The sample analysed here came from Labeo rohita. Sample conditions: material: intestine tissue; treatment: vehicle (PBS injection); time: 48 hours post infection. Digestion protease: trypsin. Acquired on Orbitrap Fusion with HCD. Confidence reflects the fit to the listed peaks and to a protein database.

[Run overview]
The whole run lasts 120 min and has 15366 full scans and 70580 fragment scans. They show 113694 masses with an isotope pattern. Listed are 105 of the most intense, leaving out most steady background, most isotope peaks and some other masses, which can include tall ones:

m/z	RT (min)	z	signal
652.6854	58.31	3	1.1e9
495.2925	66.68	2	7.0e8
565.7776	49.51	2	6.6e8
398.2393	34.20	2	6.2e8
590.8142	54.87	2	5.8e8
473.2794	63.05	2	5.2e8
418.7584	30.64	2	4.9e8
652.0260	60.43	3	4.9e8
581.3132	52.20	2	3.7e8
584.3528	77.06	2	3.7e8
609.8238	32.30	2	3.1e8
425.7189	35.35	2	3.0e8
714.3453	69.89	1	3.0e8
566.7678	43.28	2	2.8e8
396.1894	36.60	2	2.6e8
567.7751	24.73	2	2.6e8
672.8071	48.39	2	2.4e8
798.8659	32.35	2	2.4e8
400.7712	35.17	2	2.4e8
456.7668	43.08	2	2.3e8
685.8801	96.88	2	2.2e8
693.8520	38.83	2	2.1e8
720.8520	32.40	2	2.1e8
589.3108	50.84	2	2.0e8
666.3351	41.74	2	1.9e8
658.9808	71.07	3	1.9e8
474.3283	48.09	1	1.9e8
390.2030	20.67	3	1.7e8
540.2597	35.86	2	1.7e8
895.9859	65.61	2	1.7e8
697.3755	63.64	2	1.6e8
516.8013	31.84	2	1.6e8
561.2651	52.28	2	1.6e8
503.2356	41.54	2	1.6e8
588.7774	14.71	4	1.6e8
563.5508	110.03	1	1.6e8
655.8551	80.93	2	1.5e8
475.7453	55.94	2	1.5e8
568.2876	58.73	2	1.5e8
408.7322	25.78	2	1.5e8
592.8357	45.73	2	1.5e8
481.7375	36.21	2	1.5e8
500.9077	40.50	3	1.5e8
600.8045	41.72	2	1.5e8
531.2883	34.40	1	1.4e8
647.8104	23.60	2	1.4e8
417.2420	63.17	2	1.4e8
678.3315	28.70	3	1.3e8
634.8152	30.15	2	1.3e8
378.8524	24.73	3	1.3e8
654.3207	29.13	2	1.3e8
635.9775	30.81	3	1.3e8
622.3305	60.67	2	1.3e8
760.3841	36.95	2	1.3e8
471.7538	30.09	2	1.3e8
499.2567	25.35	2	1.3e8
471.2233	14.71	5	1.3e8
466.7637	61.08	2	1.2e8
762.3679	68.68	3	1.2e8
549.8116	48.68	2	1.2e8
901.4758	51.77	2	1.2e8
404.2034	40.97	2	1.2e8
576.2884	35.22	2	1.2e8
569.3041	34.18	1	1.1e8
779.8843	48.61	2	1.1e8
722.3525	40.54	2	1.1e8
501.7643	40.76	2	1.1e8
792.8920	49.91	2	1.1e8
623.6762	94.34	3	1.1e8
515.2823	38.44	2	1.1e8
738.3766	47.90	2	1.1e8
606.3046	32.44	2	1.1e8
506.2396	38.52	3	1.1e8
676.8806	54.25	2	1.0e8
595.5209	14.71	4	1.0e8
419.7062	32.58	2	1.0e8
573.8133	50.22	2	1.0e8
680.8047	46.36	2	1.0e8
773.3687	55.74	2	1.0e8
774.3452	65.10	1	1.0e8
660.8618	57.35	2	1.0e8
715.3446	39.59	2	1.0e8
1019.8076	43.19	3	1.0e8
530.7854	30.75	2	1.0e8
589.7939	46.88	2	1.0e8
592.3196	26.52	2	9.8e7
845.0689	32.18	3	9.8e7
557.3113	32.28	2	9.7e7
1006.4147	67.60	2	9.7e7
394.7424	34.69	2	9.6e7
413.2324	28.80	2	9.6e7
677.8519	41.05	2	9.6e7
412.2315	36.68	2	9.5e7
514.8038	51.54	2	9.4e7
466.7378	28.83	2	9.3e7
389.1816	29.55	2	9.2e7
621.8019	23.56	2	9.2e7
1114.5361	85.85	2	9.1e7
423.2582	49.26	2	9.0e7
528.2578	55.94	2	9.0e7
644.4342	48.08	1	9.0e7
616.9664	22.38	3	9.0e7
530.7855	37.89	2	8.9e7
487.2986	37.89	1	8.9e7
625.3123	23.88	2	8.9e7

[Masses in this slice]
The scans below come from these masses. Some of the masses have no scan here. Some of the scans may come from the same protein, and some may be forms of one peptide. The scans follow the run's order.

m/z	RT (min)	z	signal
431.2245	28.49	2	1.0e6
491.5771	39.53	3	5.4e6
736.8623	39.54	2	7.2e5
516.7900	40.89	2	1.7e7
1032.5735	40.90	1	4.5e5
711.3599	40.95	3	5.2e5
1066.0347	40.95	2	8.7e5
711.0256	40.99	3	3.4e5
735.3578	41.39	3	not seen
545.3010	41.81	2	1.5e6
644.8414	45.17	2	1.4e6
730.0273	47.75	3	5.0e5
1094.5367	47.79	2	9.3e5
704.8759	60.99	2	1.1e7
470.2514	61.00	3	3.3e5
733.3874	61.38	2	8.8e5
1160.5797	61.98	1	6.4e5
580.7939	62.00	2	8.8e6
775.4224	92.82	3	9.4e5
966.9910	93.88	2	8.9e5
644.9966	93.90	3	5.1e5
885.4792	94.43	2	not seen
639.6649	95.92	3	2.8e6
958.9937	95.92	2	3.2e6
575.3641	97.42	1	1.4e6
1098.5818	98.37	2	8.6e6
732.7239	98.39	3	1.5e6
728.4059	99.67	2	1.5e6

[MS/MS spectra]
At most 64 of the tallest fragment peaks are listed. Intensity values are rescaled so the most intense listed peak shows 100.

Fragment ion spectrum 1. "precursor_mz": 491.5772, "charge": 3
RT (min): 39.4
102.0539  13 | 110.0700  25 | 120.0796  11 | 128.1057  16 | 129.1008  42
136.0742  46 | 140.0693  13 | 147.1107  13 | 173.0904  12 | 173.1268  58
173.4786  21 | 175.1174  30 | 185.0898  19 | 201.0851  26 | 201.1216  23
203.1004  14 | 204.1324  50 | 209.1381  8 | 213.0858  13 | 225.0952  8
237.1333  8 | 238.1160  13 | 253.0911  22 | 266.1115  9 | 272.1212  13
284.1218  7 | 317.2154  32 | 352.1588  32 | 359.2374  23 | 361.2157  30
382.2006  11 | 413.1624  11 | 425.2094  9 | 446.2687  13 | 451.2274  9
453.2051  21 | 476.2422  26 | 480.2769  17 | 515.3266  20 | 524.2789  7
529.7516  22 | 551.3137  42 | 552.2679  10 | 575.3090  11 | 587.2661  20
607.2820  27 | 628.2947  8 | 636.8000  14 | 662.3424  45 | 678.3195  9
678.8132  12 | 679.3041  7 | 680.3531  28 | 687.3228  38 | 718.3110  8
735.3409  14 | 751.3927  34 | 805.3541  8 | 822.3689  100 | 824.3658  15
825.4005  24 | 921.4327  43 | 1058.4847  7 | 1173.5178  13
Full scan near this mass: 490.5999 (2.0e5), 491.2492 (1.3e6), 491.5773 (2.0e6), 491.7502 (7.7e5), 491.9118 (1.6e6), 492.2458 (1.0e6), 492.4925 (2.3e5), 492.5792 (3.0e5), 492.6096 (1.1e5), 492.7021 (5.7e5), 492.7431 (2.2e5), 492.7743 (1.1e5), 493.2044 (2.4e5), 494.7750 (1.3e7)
ID: VTVDHVSQMDSVR
Confidence: 0.99
Protein: Epiplakin-like protein (ROHU_003980, A0A498NQT4)
Peak labels: y1 (175.1174) | y3 (361.2157) | y4 (476.2422) | y5 (607.2820) | y6 (735.3409) | y7 (822.3689) | y8 (921.4327) | y9 (1058.4847) | y9(2+) (529.7516) | y10 (1173.5178) | y10(2+) (587.2661) | y11(2+) (636.8000) | y12(2+) (687.3228) | b2 (201.1216) | b5 (552.2679) | y6-17 (718.3110) | y7-17 (805.3541) | y12-18(2+) (678.3195) | y12-17(2+) (678.8132) | b8-17(2+) (425.2094) | a2 (173.1268) | a5 (524.2789) | int HV-28 (209.1381) | int DH-28 (225.0952) | int HV (237.1333) | int DH (253.0911) | int VDH (352.1588) | int VDHV (451.2274) | int TVDH (453.2051) | imm H (110.0700)

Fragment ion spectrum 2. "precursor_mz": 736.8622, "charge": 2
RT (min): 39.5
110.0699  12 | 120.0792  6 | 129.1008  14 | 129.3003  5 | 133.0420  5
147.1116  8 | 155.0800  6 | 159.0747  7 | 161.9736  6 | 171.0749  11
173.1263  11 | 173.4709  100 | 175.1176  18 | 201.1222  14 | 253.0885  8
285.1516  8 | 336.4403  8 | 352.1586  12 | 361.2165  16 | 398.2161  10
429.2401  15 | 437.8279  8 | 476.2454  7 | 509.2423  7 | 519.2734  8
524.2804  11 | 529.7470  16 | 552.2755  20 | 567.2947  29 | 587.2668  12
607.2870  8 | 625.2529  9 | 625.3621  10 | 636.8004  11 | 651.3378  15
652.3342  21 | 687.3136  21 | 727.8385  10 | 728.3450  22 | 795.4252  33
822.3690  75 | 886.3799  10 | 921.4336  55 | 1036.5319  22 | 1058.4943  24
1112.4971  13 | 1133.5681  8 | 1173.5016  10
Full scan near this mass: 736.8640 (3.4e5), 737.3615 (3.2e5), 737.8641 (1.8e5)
The same neutral mass as scan 1, at another charge and at about the same time. The peaks in common include that scan's y7, y8, y9, y9(2+), y10, y10(2+), y11(2+) and y12(2+).
ID: VTVDHVSQMDSVR
Confidence: 0.99
Protein: Epiplakin-like protein (ROHU_003980, A0A498NQT4)
Peak labels: y1 (175.1176) | y3 (361.2165) | y4 (476.2454) | y5 (607.2870) | y7 (822.3690) | y8 (921.4336) | y9 (1058.4943) | y9(2+) (529.7470) | y10 (1173.5016) | y10(2+) (587.2668) | y11(2+) (636.8004) | y12(2+) (687.3136) | b2 (201.1222) | b5 (552.2755) | b6 (651.3378) | b10 (1112.4971) | a2 (173.1263) | a5 (524.2804) | p-18(2+) (727.8385) | p-17(2+) (728.3450) | int VDH (352.1586) | imm H (110.0699)

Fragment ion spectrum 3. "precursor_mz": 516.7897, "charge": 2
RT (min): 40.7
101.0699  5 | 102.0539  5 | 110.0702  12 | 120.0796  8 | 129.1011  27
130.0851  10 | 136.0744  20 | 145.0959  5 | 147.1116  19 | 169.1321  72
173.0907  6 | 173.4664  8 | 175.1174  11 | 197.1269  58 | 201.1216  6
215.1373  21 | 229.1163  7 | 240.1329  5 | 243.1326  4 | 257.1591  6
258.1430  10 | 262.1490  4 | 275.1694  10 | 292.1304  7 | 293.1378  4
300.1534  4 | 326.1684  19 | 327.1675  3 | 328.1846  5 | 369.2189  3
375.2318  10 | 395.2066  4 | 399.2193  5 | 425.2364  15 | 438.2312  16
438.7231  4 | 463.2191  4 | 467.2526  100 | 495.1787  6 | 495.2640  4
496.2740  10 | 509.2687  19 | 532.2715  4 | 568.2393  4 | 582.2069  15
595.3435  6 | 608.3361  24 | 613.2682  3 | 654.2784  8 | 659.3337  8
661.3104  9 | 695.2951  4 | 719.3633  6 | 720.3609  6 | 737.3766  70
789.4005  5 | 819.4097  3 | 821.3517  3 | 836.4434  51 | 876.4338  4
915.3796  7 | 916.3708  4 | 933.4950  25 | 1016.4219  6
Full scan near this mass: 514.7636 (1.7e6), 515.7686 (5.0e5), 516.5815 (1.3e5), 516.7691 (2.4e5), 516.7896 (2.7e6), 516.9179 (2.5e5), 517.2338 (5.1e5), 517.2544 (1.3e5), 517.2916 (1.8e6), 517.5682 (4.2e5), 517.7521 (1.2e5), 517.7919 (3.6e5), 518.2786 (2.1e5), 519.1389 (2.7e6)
ID: VPVEVAYQK
Confidence: 0.99
Protein: Epiplakin-like protein (ROHU_003980, A0A498NQT4)
Peak labels: y1 (147.1116) | y2 (275.1694) | y3 (438.2312) | y4 (509.2687) | y5 (608.3361) | y6 (737.3766) | y7 (836.4434) | y8 (933.4950) | y8(2+) (467.2526) | b2 (197.1269) | b4 (425.2364) | b6 (595.3435) | y1-18 (129.1011) | y1-17 (130.0851) | y2-18 (257.1591) | y2-17 (258.1430) | y6-18 (719.3633) | a2 (169.1321) | int VE-28 (201.1216) | int VE (229.1163) | int EVA (300.1534) | int PVE (326.1684) | int VEV (328.1846) | int VEVA (399.2193) | int PVEVA (496.2740) | int PVEVAY (659.3337) | imm Q (101.0699) | imm E (102.0539) | imm Y (136.0744)

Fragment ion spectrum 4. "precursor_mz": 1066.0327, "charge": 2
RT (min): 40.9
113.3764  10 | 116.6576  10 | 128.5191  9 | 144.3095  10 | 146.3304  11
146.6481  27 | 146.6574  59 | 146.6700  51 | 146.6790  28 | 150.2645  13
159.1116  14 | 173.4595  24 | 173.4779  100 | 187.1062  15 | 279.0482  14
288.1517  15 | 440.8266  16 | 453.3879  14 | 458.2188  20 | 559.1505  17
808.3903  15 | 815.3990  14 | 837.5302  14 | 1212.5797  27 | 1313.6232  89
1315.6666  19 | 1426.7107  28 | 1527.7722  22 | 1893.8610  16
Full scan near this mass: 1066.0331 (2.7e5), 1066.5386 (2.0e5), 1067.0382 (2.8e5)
ID: SVTSTQTITTTTTTTETTQK
Confidence: 0.90
Protein: Epiplakin-like protein (ROHU_003980, A0A498NQT4)
Peak labels: y7 (808.3903) | y11 (1212.5797) | y12 (1313.6232) | y13 (1426.7107) | y14 (1527.7722) | b2 (187.1062) | b3 (288.1517) | b5-18 (458.2188) | a2 (159.1116)

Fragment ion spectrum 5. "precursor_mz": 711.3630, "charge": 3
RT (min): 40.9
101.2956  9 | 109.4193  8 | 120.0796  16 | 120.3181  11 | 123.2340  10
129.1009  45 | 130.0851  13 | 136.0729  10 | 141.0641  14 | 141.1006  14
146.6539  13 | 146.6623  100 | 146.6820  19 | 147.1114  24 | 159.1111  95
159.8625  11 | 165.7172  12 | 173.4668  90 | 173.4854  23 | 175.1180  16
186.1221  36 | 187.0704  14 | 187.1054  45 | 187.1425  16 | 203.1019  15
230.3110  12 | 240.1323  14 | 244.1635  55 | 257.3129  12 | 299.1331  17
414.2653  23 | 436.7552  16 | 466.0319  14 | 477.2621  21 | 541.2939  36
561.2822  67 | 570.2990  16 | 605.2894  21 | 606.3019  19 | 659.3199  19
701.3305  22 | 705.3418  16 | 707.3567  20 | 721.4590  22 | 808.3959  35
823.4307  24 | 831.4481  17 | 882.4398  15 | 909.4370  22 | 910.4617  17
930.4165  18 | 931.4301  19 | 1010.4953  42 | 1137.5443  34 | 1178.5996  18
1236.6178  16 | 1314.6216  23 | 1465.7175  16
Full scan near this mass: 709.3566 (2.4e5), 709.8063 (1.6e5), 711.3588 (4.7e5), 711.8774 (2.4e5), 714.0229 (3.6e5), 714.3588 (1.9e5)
ID: SVTSTQTITTTTTTTETTQK picked at isotope +1
Confidence: 0.90
Protein: Epiplakin-like protein (ROHU_003980, A0A498NQT4)
Peak labels: y1 (147.1114) | y4 (477.2621) | y5 (606.3019) | y6 (707.3567) | y7 (808.3959) | y8 (909.4370) | y9 (1010.4953) | b2 (187.1054) | b7 (705.3418) | y1-18 (129.1009) | y1-17 (130.0851) | a2 (159.1111)

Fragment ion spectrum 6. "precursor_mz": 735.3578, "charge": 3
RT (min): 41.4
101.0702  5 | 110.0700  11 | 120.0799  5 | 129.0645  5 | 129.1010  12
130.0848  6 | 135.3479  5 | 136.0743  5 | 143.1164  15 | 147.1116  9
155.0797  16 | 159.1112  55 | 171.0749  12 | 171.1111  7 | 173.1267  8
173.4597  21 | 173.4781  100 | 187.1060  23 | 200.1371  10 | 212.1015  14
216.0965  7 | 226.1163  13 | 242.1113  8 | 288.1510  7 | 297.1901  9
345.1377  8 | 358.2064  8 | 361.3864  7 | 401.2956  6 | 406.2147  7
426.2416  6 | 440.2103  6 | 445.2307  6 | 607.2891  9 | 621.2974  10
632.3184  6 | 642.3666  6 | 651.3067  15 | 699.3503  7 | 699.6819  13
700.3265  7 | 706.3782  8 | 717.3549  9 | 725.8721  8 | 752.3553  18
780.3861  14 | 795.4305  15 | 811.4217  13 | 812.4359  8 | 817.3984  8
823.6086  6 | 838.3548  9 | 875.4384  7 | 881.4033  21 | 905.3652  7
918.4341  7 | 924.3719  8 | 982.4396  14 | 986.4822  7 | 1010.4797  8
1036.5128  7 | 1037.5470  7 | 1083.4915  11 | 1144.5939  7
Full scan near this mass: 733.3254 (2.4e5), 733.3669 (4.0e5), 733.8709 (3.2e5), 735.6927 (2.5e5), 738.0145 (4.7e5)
ID: SVTSTQTITTTTTETTQM[Oxidation]QK
Confidence: 0.90
Protein: Epiplakin-like protein (ROHU_003980, A0A498NQT4)
Peak labels: y1 (147.1116) | y5 (651.3067) | y6 (752.3553) | y7 (881.4033) | y8 (982.4396) | y9 (1083.4915) | b2 (187.1060) | b3 (288.1510) | y1-18 (129.1010) | y1-17 (130.0848) | y3-64 (358.2064) | y7-64 (817.3984) | a2 (159.1112) | imm Q (101.0702)

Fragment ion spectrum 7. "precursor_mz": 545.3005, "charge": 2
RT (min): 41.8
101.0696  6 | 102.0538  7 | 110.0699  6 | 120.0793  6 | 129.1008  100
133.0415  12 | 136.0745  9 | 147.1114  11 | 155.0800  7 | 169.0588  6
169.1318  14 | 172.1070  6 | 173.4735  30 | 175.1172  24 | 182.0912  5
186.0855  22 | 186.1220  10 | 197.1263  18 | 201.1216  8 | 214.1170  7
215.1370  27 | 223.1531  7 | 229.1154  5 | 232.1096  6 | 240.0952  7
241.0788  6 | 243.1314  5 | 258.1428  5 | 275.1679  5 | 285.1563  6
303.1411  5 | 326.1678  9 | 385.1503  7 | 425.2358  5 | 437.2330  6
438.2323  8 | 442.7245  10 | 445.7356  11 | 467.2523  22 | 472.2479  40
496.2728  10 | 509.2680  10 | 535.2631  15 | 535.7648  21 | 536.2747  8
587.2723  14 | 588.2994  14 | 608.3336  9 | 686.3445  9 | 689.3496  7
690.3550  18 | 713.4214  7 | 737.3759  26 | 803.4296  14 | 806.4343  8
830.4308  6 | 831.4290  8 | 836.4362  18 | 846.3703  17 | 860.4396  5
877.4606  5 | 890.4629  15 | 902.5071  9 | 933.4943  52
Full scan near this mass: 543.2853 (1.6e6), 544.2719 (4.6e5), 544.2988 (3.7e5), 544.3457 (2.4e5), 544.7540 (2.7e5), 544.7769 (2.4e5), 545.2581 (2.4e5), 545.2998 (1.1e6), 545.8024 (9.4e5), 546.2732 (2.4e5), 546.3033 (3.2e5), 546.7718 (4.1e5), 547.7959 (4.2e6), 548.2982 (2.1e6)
Against scan 3, the neutral mass is about 57.02 Da heavier. Recurring here: that scan's y2, y3, y4, y5, y6, y7, y8 and y8(2+).
ID: [Carbamidomethyl]-VPVEVAYQK
Confidence: 0.90
Protein: Epiplakin-like protein (ROHU_003980, A0A498NQT4)
Peak labels: y1 (147.1114) | y2 (275.1679) | y3 (438.2323) | y4 (509.2680) | y5 (608.3336) | y6 (737.3759) | y7 (836.4362) | y8 (933.4943) | y8(2+) (467.2523) | y2-17 (258.1428) | a1 (129.1008) | int PVE (326.1678) | int PVEV (425.2358) | int PVEVA (496.2728) | imm Q (101.0696) | imm E (102.0538) | imm Y (136.0745)

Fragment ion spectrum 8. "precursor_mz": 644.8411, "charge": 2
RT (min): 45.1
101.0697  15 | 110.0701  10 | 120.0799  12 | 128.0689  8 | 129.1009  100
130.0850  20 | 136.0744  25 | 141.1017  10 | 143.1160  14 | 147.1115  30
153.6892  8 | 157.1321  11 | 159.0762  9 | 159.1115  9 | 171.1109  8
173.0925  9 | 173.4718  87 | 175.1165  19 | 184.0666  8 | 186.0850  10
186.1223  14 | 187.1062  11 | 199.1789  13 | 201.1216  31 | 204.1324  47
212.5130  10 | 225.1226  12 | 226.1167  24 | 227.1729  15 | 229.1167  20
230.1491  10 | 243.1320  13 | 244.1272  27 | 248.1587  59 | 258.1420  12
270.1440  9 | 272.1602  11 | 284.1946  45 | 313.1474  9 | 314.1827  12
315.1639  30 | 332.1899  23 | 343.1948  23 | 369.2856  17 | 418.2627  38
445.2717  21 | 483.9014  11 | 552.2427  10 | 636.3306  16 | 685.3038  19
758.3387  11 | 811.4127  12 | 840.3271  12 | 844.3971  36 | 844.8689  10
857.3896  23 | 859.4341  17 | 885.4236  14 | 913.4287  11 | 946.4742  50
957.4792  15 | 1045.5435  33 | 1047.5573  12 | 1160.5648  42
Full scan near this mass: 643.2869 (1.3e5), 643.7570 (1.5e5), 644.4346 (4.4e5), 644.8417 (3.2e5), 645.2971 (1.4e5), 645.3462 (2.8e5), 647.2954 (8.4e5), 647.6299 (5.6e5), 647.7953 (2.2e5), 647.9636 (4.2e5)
ID: KDVSADDLLQGK
Confidence: 0.99
Protein: Epiplakin-like protein (ROHU_003980, A0A498NQT4)
Peak labels: y1 (147.1115) | y2 (204.1324) | y3 (332.1899) | y4 (445.2717) | y9 (946.4742) | y10 (1045.5435) | y11 (1160.5648) | b2 (244.1272) | b3 (343.1948) | b8 (844.3971) | b9 (957.4792) | y1-18 (129.1009) | y1-17 (130.0850) | y2-18 (186.1223) | y2-17 (187.1062) | y3-17 (315.1639) | b2-18 (226.1167) | int VSA (258.1420) | imm Q (101.0697)

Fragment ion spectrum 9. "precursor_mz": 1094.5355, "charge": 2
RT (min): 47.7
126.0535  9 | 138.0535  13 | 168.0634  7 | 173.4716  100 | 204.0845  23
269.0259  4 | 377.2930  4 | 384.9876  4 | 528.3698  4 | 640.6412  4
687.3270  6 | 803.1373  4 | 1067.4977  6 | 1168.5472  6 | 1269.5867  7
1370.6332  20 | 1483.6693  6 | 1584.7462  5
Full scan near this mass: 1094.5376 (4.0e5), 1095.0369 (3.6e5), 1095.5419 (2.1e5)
ID: SVTSTQTITTTTTETTQMQK
Confidence: 0.60
Alternatives: other, probability 0.40
Protein: Epiplakin-like protein (ROHU_003980, A0A498NQT4), if the peptide is right
Peak labels: y9 (1067.4977) | y10 (1168.5472) | y11 (1269.5867) | y12 (1370.6332) | b7-18 (687.3270)

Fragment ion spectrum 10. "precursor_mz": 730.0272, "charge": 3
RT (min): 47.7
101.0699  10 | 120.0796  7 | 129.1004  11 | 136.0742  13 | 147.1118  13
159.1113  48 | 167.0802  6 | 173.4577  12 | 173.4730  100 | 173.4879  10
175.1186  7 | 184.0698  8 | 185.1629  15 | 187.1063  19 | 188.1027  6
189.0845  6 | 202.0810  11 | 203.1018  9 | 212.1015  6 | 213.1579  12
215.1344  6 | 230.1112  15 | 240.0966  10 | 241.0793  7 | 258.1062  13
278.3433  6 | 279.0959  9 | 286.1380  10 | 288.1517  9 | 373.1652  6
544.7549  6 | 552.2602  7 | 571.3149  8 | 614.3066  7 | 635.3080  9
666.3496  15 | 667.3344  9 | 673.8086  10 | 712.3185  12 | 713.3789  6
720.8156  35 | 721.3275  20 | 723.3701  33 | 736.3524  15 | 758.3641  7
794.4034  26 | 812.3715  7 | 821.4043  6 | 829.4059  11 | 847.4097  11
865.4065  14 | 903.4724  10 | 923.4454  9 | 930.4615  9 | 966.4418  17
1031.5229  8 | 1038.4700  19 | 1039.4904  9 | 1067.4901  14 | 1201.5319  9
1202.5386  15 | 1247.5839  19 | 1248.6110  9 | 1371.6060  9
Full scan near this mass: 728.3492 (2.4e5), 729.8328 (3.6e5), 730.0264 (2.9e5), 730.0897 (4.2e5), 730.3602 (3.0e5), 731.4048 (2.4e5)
Against scan 6, this peptide measures about 15.99 Da lighter. The peaks in common include scan 6's b2, b3 and y1. Shifted by that mass: scan 6's y5 to 635.3080, y6 to 736.3524, y7 to 865.4065, y8 to 966.4418, y9 to 1067.4901.
ID: SVTSTQTITTTTTETTQMQK
Confidence: 0.90
Protein: Epiplakin-like protein (ROHU_003980, A0A498NQT4)
Peak labels: y1 (147.1118) | y5 (635.3080) | y6 (736.3524) | y7 (865.4065) | y8 (966.4418) | y9 (1067.4901) | b2 (187.1063) | b3 (288.1517) | y1-18 (129.1004) | a2 (159.1113) | imm Q (101.0699)

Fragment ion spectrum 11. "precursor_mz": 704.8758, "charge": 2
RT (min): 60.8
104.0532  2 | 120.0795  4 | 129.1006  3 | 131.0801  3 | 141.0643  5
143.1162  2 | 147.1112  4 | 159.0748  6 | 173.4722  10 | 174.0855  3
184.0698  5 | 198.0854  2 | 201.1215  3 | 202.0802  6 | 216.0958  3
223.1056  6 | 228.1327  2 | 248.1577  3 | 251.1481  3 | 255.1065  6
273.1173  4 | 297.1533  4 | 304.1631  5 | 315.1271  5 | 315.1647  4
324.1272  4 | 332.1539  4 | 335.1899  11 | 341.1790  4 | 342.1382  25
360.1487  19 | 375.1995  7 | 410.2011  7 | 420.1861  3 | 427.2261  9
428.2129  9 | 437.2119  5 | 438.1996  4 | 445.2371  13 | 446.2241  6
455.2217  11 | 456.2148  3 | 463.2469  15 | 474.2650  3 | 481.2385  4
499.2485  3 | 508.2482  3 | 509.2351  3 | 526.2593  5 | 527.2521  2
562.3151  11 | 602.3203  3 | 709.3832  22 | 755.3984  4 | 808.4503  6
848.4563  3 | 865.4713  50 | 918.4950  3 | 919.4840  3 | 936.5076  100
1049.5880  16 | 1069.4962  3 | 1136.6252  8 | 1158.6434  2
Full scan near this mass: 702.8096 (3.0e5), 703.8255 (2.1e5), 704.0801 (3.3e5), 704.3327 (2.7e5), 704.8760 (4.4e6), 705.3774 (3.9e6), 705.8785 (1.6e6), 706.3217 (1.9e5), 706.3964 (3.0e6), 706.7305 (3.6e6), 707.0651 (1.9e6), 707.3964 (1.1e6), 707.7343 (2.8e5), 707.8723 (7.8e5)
ID: GTNSIAGVFVQSTK
Confidence: 0.99
Protein: Epiplakin-like protein (ROHU_003980, A0A498NQT4)
Peak labels: y1 (147.1112) | y2 (248.1577) | y3 (335.1899) | y4 (463.2469) | y5 (562.3151) | y6 (709.3832) | y7 (808.4503) | y8 (865.4713) | y9 (936.5076) | y10 (1049.5880) | y11 (1136.6252) | b2 (159.0748) | b3 (273.1173) | b4 (360.1487) | y1-18 (129.1006) | y4-18 (445.2371) | y4-17 (446.2241) | y9-18 (918.4950) | y9-17 (919.4840) | b2-18 (141.0643) | b3-18 (255.1065) | b4-18 (342.1382) | b5-18 (455.2217) | b6-18 (526.2593) | a2 (131.0801) | a4 (332.1539) | int NS-28 (174.0855) | int NS-18 (184.0698) | int TN-18 (198.0854) | int SI (201.1215) | int NS (202.0802) | int TN (216.0958) | int VQ (228.1327) | int NSI-18 (297.1533) | int GVF (304.1631) | int NSI (315.1647) | int FVQ (375.1995) | int VFVQ (474.2650) | imm F (120.0795)

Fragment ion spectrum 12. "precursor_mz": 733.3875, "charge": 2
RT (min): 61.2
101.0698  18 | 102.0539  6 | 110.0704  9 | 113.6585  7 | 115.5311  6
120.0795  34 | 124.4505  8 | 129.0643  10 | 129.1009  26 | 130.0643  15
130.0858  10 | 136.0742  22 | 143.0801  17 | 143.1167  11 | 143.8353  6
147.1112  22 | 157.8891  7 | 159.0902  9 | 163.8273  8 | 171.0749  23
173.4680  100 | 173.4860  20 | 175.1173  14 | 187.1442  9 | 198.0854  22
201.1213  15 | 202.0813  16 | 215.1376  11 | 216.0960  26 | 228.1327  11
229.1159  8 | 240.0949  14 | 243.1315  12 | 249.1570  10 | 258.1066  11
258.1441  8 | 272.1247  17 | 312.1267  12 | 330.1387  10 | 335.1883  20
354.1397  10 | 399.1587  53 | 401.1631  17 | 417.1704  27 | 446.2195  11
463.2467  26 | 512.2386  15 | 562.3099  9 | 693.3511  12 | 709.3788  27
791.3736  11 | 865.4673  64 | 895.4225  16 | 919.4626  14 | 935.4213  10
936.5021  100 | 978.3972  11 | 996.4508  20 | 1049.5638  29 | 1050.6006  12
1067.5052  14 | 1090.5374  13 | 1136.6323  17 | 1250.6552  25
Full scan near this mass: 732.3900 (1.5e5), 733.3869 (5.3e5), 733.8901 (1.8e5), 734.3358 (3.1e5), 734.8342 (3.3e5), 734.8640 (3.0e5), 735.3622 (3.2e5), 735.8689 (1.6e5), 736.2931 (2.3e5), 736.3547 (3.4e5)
Against scan 11, the neutral mass is about 57.02 Da heavier. Shared peaks include that scan's y1, y3, y4, y5, y6, y8, y9 and y11. Moved by the same mass: that scan's b2 to 216.0960, b3 to 330.1387, b4 to 417.1704.
ID: [Carbamidomethyl]-GTNSIAGVFVQSTK
Confidence: 0.70
Alternatives: other, probability 0.30
Protein: Epiplakin-like protein (ROHU_003980, A0A498NQT4), if the peptide is right
Peak labels: y1 (147.1112) | y3 (335.1883) | y4 (463.2467) | y5 (562.3099) | y6 (709.3788) | y8 (865.4673) | y9 (936.5021) | y11 (1136.6323) | y12 (1250.6552) | b2 (216.0960) | b3 (330.1387) | b4 (417.1704) | y1-18 (129.1009) | y1-17 (130.0858) | y4-17 (446.2195) | b2-18 (198.0854) | b3-18 (312.1267) | b4-18 (399.1587) | b5-18 (512.2386) | int AG (129.0643) | int SI (201.1213) | int NS (202.0813) | int VQ (228.1327) | imm Q (101.0698) | imm F (120.0795)

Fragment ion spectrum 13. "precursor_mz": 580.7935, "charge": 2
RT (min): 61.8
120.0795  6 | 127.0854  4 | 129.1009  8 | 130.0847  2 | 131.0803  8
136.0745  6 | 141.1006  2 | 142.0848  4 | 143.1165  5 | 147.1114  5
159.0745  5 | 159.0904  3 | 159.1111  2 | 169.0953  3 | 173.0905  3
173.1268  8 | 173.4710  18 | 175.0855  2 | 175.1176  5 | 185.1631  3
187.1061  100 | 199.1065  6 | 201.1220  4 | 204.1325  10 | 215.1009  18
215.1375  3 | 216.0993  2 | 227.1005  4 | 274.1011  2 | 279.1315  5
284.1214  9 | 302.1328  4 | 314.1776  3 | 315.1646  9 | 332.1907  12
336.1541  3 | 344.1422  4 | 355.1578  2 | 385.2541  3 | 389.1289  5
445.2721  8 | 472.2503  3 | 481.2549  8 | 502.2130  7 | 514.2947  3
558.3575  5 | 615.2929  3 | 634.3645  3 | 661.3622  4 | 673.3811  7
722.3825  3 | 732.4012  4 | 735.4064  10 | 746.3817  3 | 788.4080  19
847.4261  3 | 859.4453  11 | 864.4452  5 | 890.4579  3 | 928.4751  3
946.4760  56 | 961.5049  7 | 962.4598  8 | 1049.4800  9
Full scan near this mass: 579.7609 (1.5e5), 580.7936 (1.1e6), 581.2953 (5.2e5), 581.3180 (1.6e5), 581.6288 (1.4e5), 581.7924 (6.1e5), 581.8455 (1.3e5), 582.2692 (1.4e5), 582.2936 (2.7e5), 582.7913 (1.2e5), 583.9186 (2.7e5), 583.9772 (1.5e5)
Relative to scan 8, the neutral mass is about 128.10 Da lighter. Recurring here: scan 8's y1, y2, y3, y4 and y9. Moved by the same mass: scan 8's b3 to 215.1009 (b2 here).
ID: DVSADDLLQGK
Confidence: 0.99
Protein: Epiplakin-like protein (ROHU_003980, A0A498NQT4)
Peak labels: y1 (147.1114) | y2 (204.1325) | y3 (332.1907) | y4 (445.2721) | y5 (558.3575) | y6 (673.3811) | y7 (788.4080) | y8 (859.4453) | y9 (946.4760) | b2 (215.1009) | b3 (302.1328) | y1-18 (129.1009) | y1-17 (130.0847) | y3-18 (314.1776) | y3-17 (315.1646) | b3-18 (284.1214) | b4-18 (355.1578) | a2 (187.1061) | int SA-28 (131.0803) | int SA (159.0745) | int SAD (274.1011) | int DDL (344.1422) | int SADD (389.1289)
Apparently also in the isolation window: ISDDAFEPLR/2 at m/z 581.79, with y1 (175.1176) | b2 (201.1220) | y3 (385.2541) | b5 (502.2130) | y4 (514.2947) | y5 (661.3622) | y6 (732.4012) | y7 (847.4261) | y9 (1049.4800)

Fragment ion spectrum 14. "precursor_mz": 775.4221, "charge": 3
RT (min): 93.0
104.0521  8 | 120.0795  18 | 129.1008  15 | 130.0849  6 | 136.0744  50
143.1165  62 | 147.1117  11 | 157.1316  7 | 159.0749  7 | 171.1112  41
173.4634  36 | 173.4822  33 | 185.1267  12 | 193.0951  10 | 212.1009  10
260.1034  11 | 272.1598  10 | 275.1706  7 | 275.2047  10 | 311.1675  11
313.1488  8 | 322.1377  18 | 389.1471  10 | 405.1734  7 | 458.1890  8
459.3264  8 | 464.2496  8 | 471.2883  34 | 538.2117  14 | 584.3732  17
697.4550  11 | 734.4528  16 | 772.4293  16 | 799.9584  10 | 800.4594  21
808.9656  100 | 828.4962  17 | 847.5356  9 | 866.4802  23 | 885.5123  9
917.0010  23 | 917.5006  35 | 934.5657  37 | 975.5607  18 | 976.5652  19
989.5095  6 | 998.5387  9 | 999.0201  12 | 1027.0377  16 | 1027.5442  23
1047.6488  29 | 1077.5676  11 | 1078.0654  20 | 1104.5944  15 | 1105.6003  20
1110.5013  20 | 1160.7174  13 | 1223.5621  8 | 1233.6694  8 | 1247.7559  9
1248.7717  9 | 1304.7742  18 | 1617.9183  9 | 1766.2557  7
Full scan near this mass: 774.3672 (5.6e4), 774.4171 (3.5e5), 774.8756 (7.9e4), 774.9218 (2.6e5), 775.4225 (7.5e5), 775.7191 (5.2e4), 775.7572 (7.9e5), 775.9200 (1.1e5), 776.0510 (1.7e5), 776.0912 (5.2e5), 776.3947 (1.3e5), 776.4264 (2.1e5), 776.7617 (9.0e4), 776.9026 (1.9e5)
ID: AVTGYTDPNTGSIISLFQALKK
Confidence: 0.99
Protein: Epiplakin-like protein (ROHU_003980, A0A498NQT4)
Peak labels: y1 (147.1117) | y2 (275.2047) | y4 (459.3264) | y6 (734.4528) | y7 (847.5356) | y8 (934.5657) | y9 (1047.6488) | y10 (1160.7174) | y11 (1247.7559) | y12 (1304.7742) | y15(2+) (808.9656) | y16(2+) (866.4802) | y17(2+) (917.0010) | y18(2+) (998.5387) | y19(2+) (1027.0377) | y20(2+) (1077.5676) | b2 (171.1112) | b3 (272.1598) | y1-18 (129.1008) | y1-17 (130.0849) | y15-18(2+) (799.9584) | y15-17(2+) (800.4594) | b4-18 (311.1675) | a2 (143.1165) | int TG (159.0749) | int PN (212.1009) | int PNT (313.1488) | int TGY (322.1377) | imm F (120.0795) | imm Y (136.0744) | y17(2+) M+1 (917.5006) | y19(2+) M+1 (1027.5442) | y20(2+) M+1 (1078.0654)
Apparently also in the isolation window: LAMQEFMILPVGAK/2 at m/z 774.42, with b2 (185.1267) | y3 (275.1706) | y5 (471.2883) | y6 (584.3732) | y7 (697.4550) | y8 (828.4962) | y9 (975.5607)

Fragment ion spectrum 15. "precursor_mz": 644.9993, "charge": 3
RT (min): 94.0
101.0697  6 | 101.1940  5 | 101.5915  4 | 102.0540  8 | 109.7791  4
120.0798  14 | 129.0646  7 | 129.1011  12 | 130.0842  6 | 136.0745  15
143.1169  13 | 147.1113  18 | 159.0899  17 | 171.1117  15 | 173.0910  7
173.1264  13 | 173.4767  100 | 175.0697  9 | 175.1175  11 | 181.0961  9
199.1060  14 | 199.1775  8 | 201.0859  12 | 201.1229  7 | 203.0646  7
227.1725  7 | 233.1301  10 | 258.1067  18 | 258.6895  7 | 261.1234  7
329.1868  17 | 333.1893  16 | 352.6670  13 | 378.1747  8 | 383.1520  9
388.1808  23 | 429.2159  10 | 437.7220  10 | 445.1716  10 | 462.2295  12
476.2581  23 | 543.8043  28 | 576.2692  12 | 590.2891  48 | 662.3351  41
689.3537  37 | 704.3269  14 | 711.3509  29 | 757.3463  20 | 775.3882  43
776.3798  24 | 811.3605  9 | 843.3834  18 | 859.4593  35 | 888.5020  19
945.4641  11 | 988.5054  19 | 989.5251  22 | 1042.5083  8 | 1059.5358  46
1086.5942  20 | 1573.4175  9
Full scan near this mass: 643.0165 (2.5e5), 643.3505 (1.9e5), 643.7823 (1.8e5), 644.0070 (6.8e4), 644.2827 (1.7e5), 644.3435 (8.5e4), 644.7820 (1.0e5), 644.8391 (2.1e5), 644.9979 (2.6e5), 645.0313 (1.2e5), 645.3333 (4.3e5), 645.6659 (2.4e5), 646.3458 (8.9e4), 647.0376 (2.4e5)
ID: M[Oxidation]LSVEQAVAEGLVGAEWK
Confidence: 0.99
Protein: Epiplakin-like protein (ROHU_003980, A0A498NQT4)
Peak labels: y1 (147.1113) | y2 (333.1893) | y3 (462.2295) | y5 (590.2891) | y6 (689.3537) | y8 (859.4593) | y9 (988.5054) | y10 (1059.5358) | b2 (261.1234) | b5 (576.2692) | b6 (704.3269) | b9 (945.4641) | y1-18 (129.1011) | y1-17 (130.0842) | y10-17 (1042.5083) | b4-18 (429.2159) | b7-18 (757.3463) | a2 (233.1301) | int AEG (258.1067) | imm Q (101.0697) | imm E (102.0540) | imm W (159.0899)

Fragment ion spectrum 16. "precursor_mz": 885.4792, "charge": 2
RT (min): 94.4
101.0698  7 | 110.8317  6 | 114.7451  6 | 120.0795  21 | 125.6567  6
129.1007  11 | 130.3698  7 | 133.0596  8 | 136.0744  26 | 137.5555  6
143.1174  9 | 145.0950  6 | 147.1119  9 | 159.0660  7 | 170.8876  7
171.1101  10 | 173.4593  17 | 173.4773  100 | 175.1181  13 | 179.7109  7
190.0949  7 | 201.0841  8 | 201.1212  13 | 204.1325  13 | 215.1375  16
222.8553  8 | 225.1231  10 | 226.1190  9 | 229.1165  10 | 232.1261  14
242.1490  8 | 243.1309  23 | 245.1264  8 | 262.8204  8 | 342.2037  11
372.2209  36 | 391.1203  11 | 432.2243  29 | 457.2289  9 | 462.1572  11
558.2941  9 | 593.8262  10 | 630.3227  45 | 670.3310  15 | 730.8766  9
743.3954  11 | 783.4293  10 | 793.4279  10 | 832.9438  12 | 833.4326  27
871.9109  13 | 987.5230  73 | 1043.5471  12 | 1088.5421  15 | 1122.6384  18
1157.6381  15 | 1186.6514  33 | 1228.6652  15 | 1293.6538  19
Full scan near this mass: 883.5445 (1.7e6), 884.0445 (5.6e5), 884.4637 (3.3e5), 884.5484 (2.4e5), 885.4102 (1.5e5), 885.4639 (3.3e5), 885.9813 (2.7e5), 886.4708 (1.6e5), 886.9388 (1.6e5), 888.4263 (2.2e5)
ID: ELVEAAGIPFLPTPMGK
Confidence: 0.99
Protein: 2-hydroxyacyl-CoA lyase 1 (ROHU_015662, A0A498NN40)
Peak labels: y1 (147.1119) | y2 (204.1325) | y4 (432.2243) | y6 (630.3227) | y9 (987.5230) | y11 (1157.6381) | y12 (1228.6652) | b2 (243.1309) | b3 (342.2037) | b7 (670.3310) | y1-18 (129.1007) | b2-18 (225.1231) | a2 (215.1375) | int AGI (242.1490) | imm F (120.0795)

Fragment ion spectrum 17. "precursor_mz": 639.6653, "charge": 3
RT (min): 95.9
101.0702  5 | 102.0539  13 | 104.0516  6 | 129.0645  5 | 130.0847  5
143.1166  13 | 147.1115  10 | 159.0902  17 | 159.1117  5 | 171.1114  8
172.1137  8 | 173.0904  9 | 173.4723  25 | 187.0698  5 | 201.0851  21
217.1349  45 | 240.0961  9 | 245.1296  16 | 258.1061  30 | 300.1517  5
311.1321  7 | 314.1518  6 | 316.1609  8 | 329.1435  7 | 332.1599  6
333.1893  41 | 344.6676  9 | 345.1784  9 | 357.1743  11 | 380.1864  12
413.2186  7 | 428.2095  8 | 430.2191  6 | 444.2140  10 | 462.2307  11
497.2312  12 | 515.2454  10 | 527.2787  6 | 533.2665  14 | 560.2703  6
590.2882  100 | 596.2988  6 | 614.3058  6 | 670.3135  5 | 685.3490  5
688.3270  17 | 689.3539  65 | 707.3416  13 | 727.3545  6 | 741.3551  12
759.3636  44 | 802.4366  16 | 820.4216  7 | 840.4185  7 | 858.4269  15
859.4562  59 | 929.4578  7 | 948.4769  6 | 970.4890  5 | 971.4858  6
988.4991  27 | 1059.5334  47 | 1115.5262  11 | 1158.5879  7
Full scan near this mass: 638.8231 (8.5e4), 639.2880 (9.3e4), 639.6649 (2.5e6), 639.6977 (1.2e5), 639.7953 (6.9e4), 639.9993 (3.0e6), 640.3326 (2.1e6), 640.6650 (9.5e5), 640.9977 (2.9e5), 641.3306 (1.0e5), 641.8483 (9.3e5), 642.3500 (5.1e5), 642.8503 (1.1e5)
Compared with scan 15, this peptide measures about 16.00 Da lighter. The peaks in common include scan 15's y1, y2, y3, y5, y6, y8, y9 and y10. Moved by the same mass: scan 15's b5 to 560.2703, b6 to 688.3270, b9 to 929.4578.
ID: MLSVEQAVAEGLVGAEWK
Confidence: 0.99
Protein: Epiplakin-like protein (ROHU_003980, A0A498NQT4)
Peak labels: y1 (147.1115) | y2 (333.1893) | y3 (462.2307) | y4 (533.2665) | y5 (590.2882) | y6 (689.3539) | y6(2+) (345.1784) | y7 (802.4366) | y8 (859.4562) | y9 (988.4991) | y10 (1059.5334) | b2 (245.1296) | b3 (332.1599) | b5 (560.2703) | b6 (688.3270) | b7 (759.3636) | b8 (858.4269) | b9 (929.4578) | b11 (1115.5262) | y1-17 (130.0847) | y2-17 (316.1609) | y3-18 (444.2140) | y9-18 (970.4890) | b3-18 (314.1518) | b4-18 (413.2186) | b6-18 (670.3135) | b7-18 (741.3551) | b8-18 (840.4185) | a2 (217.1349) | int GA (129.0645) | int AV-28 (143.1166) | int AV (171.1114) | int AE-28 (173.0904) | int EG (187.0698) | int AE (201.0851) | int EQ-18 (240.0961) | int EQ (258.1061) | int VAE (300.1517) | int EQA-18 (311.1321) | int EQA (329.1435) | int VEQ (357.1743) | int VEQA (428.2095) | imm Q (101.0702) | imm E (102.0539) | imm M (104.0516) | imm W (159.0902) | y9-18 M+1 (971.4858)

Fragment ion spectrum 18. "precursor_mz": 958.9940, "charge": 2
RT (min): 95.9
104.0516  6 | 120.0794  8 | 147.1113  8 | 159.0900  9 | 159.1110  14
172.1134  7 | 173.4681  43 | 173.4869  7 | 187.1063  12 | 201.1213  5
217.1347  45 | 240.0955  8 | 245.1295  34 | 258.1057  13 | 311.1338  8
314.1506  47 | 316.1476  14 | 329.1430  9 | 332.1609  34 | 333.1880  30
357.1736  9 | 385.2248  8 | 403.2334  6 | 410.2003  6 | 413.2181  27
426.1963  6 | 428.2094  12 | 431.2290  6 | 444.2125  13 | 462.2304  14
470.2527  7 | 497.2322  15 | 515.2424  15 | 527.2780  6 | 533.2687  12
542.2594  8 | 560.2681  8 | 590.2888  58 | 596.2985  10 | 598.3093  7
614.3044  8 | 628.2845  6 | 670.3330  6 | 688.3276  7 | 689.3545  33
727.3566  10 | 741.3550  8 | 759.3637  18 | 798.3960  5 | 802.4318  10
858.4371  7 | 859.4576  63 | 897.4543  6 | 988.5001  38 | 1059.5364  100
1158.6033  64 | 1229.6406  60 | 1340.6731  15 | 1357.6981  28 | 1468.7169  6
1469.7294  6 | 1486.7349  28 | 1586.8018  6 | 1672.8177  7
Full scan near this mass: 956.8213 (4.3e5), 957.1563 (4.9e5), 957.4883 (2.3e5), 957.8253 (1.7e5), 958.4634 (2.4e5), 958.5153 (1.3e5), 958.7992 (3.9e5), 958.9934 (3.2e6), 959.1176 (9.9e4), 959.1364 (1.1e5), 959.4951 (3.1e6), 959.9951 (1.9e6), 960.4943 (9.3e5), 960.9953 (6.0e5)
The same neutral mass as scan 17, in a different charge state and at about the same time. Shared peaks include that scan's y3, y4, y5, y6, y7, y8, y9 and y10.
ID: MLSVEQAVAEGLVGAEWK
Confidence: 0.99
Protein: Epiplakin-like protein (ROHU_003980, A0A498NQT4)
Peak labels: y1 (147.1113) | y2 (333.1880) | y3 (462.2304) | y4 (533.2687) | y5 (590.2888) | y6 (689.3545) | y7 (802.4318) | y8 (859.4576) | y9 (988.5001) | y10 (1059.5364) | y11 (1158.6033) | y12 (1229.6406) | y13 (1357.6981) | y14 (1486.7349) | b2 (245.1295) | b3 (332.1609) | b4 (431.2290) | b5 (560.2681) | b6 (688.3276) | b7 (759.3637) | b8 (858.4371) | y13-17 (1340.6731) | y14-18 (1468.7169) | b3-18 (314.1506) | b4-18 (413.2181) | b5-18 (542.2594) | b7-18 (741.3550) | a2 (217.1347) | a4 (403.2334) | int SV-28 (159.1110) | int SV (187.1063) | int LS (201.1213) | int EQ-18 (240.0955) | int EQ (258.1057) | int EQA-18 (311.1338) | int SVE (316.1476) | int EQA (329.1430) | int VEQ (357.1736) | int VEQA (428.2094) | imm M (104.0516) | imm W (159.0900) | y14-18 M+1 (1469.7294)

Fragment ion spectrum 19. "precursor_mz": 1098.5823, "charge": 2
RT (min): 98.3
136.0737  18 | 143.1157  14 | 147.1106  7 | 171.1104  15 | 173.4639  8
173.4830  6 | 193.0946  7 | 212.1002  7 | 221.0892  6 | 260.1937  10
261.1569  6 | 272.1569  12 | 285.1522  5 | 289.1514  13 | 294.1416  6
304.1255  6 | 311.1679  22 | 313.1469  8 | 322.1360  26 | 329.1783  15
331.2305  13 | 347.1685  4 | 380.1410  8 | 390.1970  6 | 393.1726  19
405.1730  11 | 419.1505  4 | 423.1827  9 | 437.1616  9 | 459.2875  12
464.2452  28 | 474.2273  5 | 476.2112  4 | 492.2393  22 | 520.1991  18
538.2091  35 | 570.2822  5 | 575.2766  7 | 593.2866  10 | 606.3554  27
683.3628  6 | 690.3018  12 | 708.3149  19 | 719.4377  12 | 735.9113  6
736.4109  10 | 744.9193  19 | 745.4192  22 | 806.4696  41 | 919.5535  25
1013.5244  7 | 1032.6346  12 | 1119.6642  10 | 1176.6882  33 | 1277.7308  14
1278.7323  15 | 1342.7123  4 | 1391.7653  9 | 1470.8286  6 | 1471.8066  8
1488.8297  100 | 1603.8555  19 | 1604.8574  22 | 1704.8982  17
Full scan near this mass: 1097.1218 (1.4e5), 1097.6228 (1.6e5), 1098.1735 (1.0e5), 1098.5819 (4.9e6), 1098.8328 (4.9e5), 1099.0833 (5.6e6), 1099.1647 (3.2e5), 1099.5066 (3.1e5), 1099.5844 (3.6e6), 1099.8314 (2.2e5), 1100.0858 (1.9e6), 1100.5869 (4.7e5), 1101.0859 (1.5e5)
Relative to scan 14, the neutral mass is about 128.09 Da lighter. The peaks in common include that scan's b2, b3 and y1. Shifted by that mass: scan 14's y4 to 331.2305 (y3 here), y6 to 606.3554 (y5 here), y7 to 719.4377 (y6 here), y8 to 806.4696 (y7 here), y9 to 919.5535 (y8 here).
ID: AVTGYTDPNTGSIISLFQALK
Confidence: 0.99
Protein: Epiplakin-like protein (ROHU_003980, A0A498NQT4)
Peak labels: y1 (147.1106) | y2 (260.1937) | y3 (331.2305) | y4 (459.2875) | y5 (606.3554) | y6 (719.4377) | y7 (806.4696) | y8 (919.5535) | y9 (1032.6346) | y10 (1119.6642) | y11 (1176.6882) | y12 (1277.7308) | y13 (1391.7653) | y14 (1488.8297) | y14(2+) (744.9193) | y15 (1603.8555) | y16 (1704.8982) | y19(2+) (1013.5244) | b2 (171.1104) | b3 (272.1569) | b4 (329.1783) | b5 (492.2393) | b6 (593.2866) | b7 (708.3149) | y14-18 (1470.8286) | y14-17 (1471.8066) | y14-18(2+) (735.9113) | y14-17(2+) (736.4109) | b4-18 (311.1679) | b5-18 (474.2273) | b6-18 (575.2766) | b7-18 (690.3018) | a2 (143.1157) | a5 (464.2452) | int GY-28 (193.0946) | int PN (212.1002) | int GY (221.0892) | int LF (261.1569) | int TGY-18 (304.1255) | int PNT (313.1469) | int TGY (322.1360) | int FQA (347.1685) | int YTD (380.1410) | int TGYT (423.1827) | int GYTD (437.1616) | int PNTGSI (570.2822) | imm Y (136.0737) | y14(2+) M+1 (745.4192) | y12 M+1 (1278.7323) | y15 M+1 (1604.8574)

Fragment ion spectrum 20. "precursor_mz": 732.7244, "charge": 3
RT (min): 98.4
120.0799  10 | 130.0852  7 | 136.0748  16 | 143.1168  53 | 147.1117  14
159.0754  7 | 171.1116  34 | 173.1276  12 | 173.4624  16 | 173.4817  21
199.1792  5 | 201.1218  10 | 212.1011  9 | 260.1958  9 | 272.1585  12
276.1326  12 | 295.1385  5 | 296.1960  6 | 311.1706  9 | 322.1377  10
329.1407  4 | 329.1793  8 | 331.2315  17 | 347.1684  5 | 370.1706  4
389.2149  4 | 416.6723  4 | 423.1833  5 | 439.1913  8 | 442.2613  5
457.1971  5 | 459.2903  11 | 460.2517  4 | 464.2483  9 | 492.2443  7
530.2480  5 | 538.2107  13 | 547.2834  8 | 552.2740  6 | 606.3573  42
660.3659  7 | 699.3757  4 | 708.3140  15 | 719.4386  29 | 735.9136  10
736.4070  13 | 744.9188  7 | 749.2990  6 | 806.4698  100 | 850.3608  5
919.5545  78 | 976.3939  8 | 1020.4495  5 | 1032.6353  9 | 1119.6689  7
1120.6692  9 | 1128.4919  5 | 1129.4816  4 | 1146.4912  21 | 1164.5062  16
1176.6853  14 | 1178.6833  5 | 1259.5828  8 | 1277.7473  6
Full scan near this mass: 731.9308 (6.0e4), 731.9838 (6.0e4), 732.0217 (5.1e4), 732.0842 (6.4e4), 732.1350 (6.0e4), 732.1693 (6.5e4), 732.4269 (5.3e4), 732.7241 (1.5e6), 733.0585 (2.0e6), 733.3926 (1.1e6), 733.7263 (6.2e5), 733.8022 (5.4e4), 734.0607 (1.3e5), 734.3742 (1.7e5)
The same neutral mass as scan 19, at another charge and at about the same time. Shared peaks include scan 19's y6, y7, y8, y9, y10, y11, y12 and y14(2+).
ID: AVTGYTDPNTGSIISLFQALK
Confidence: 0.99
Protein: Epiplakin-like protein (ROHU_003980, A0A498NQT4)
Peak labels: y1 (147.1117) | y2 (260.1958) | y3 (331.2315) | y4 (459.2903) | y5 (606.3573) | y6 (719.4386) | y7 (806.4698) | y8 (919.5545) | y9 (1032.6353) | y10 (1119.6689) | y11 (1176.6853) | y12 (1277.7473) | y14(2+) (744.9188) | b2 (171.1116) | b3 (272.1585) | b4 (329.1793) | b5 (492.2443) | b7 (708.3140) | b10 (1020.4495) | b12 (1164.5062) | y1-17 (130.0852) | y4-17 (442.2613) | y14-18(2+) (735.9136) | y14-17(2+) (736.4070) | b4-18 (311.1706) | b12-18 (1146.4912) | b13-18 (1259.5828) | a2 (143.1168) | a5 (464.2483) | int TG (159.0754) | int VT-28 (173.1276) | int VT (201.1218) | int PN (212.1011) | int FQ (276.1326) | int TGY (322.1377) | int FQA (347.1684) | int PNTG (370.1706) | int LFQ (389.2149) | int TGYT (423.1833) | int PNTGS (457.1971) | int LFQA (460.2517) | imm F (120.0799) | imm Y (136.0748) | y10 M+1 (1120.6692)

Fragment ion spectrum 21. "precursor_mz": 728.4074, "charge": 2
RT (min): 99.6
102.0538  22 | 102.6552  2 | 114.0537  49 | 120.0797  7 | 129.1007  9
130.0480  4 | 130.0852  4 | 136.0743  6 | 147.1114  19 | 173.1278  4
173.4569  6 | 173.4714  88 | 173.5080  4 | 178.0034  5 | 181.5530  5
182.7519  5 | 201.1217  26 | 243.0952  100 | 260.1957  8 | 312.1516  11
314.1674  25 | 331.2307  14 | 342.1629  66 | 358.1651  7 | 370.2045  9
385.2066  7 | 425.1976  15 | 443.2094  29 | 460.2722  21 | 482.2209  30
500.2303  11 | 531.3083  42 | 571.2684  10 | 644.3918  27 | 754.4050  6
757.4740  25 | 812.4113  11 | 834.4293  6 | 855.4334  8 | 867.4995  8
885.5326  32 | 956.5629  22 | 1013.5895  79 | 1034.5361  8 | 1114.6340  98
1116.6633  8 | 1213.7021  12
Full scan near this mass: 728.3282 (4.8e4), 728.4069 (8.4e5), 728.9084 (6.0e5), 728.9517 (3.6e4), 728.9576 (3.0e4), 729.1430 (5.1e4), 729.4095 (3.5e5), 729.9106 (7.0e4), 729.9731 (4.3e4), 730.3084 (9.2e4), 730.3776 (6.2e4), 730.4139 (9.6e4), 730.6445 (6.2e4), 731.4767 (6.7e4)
ID: [Acetyl]-AEVTGAQLIAEALK
Confidence: 0.99
Protein: 2-hydroxyacyl-CoA lyase 1 (ROHU_015662, A0A498NN40)
Peak labels: y1 (147.1114) | y2 (260.1957) | y3 (331.2307) | y4 (460.2722) | y5 (531.3083) | y6 (644.3918) | y7 (757.4740) | y8 (885.5326) | y9 (956.5629) | y10 (1013.5895) | y11 (1114.6340) | y12 (1213.7021) | b1 (114.0537) | b2 (243.0952) | b3 (342.1629) | b4 (443.2094) | b5 (500.2303) | b6 (571.2684) | b8 (812.4113) | y1-18 (129.1007) | y1-17 (130.0852) | b4-18 (425.1976) | b5-18 (482.2209) | a3 (314.1674) | int VT-28 (173.1278) | int VT (201.1217) | int GAQL (370.2045) | int IAEA (385.2066) | imm E (102.0538)

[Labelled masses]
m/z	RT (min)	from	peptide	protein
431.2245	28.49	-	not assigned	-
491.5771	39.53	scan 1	VTVDHVSQMDSVR	Epiplakin-like protein (A0A498NQT4)
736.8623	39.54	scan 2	VTVDHVSQMDSVR	Epiplakin-like protein (A0A498NQT4)
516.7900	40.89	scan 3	VPVEVAYQK	Epiplakin-like protein (A0A498NQT4)
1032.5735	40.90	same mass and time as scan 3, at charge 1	VPVEVAYQK	Epiplakin-like protein (A0A498NQT4)
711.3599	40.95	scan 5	SVTSTQTITTTTTTTETTQK picked at isotope +1	Epiplakin-like protein (A0A498NQT4)
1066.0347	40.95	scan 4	SVTSTQTITTTTTTTETTQK	Epiplakin-like protein (A0A498NQT4)
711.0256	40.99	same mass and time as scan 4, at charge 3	SVTSTQTITTTTTTTETTQK	Epiplakin-like protein (A0A498NQT4)
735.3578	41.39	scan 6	SVTSTQTITTTTTETTQM[Oxidation]QK	Epiplakin-like protein (A0A498NQT4)
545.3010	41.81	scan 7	[Carbamidomethyl]-VPVEVAYQK	Epiplakin-like protein (A0A498NQT4)
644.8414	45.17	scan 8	KDVSADDLLQGK	Epiplakin-like protein (A0A498NQT4)
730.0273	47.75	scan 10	SVTSTQTITTTTTETTQMQK	Epiplakin-like protein (A0A498NQT4)
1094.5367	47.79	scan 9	SVTSTQTITTTTTETTQMQK (uncertain)	Epiplakin-like protein (A0A498NQT4), if the peptide is right
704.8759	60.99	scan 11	GTNSIAGVFVQSTK	Epiplakin-like protein (A0A498NQT4)
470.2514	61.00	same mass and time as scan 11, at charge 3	GTNSIAGVFVQSTK	Epiplakin-like protein (A0A498NQT4)
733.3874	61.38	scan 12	[Carbamidomethyl]-GTNSIAGVFVQSTK (uncertain)	Epiplakin-like protein (A0A498NQT4), if the peptide is right
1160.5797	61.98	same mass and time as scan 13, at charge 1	DVSADDLLQGK	Epiplakin-like protein (A0A498NQT4)
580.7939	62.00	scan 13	DVSADDLLQGK	Epiplakin-like protein (A0A498NQT4)
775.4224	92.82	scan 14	AVTGYTDPNTGSIISLFQALKK	Epiplakin-like protein (A0A498NQT4)
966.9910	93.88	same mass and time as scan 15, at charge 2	M[Oxidation]LSVEQAVAEGLVGAEWK	Epiplakin-like protein (A0A498NQT4)
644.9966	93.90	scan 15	M[Oxidation]LSVEQAVAEGLVGAEWK	Epiplakin-like protein (A0A498NQT4)
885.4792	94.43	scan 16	ELVEAAGIPFLPTPMGK	2-hydroxyacyl-CoA lyase 1 (A0A498NN40)
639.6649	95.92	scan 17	MLSVEQAVAEGLVGAEWK	Epiplakin-like protein (A0A498NQT4)
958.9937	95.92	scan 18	MLSVEQAVAEGLVGAEWK	Epiplakin-like protein (A0A498NQT4)
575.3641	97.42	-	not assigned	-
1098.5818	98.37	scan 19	AVTGYTDPNTGSIISLFQALK	Epiplakin-like protein (A0A498NQT4)
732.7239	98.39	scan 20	AVTGYTDPNTGSIISLFQALK	Epiplakin-like protein (A0A498NQT4)
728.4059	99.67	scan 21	[Acetyl]-AEVTGAQLIAEALK	2-hydroxyacyl-CoA lyase 1 (A0A498NN40)

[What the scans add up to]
- Scans 1, 2, 3, 4, 5, 6, 7, 8, 10, 11, 13, 14, 15, 17, 18, 19 and 20: 10 peptides of Epiplakin-like protein (ROHU_003980, A0A498NQT4). These scans cover residues 1827-1846, 1852-1863, 1878-1890, 1895-1908, 1948-1965, 1974-1995, 2025-2033 and 2503-2522 of its 3008 residues. Scans 9 and 12 may belong here too.
- Scans 16 and 21: 2 peptides of 2-hydroxyacyl-CoA lyase 1 (ROHU_015662, A0A498NN40). These scans cover residues 2-15 and 225-241 of its 904 residues.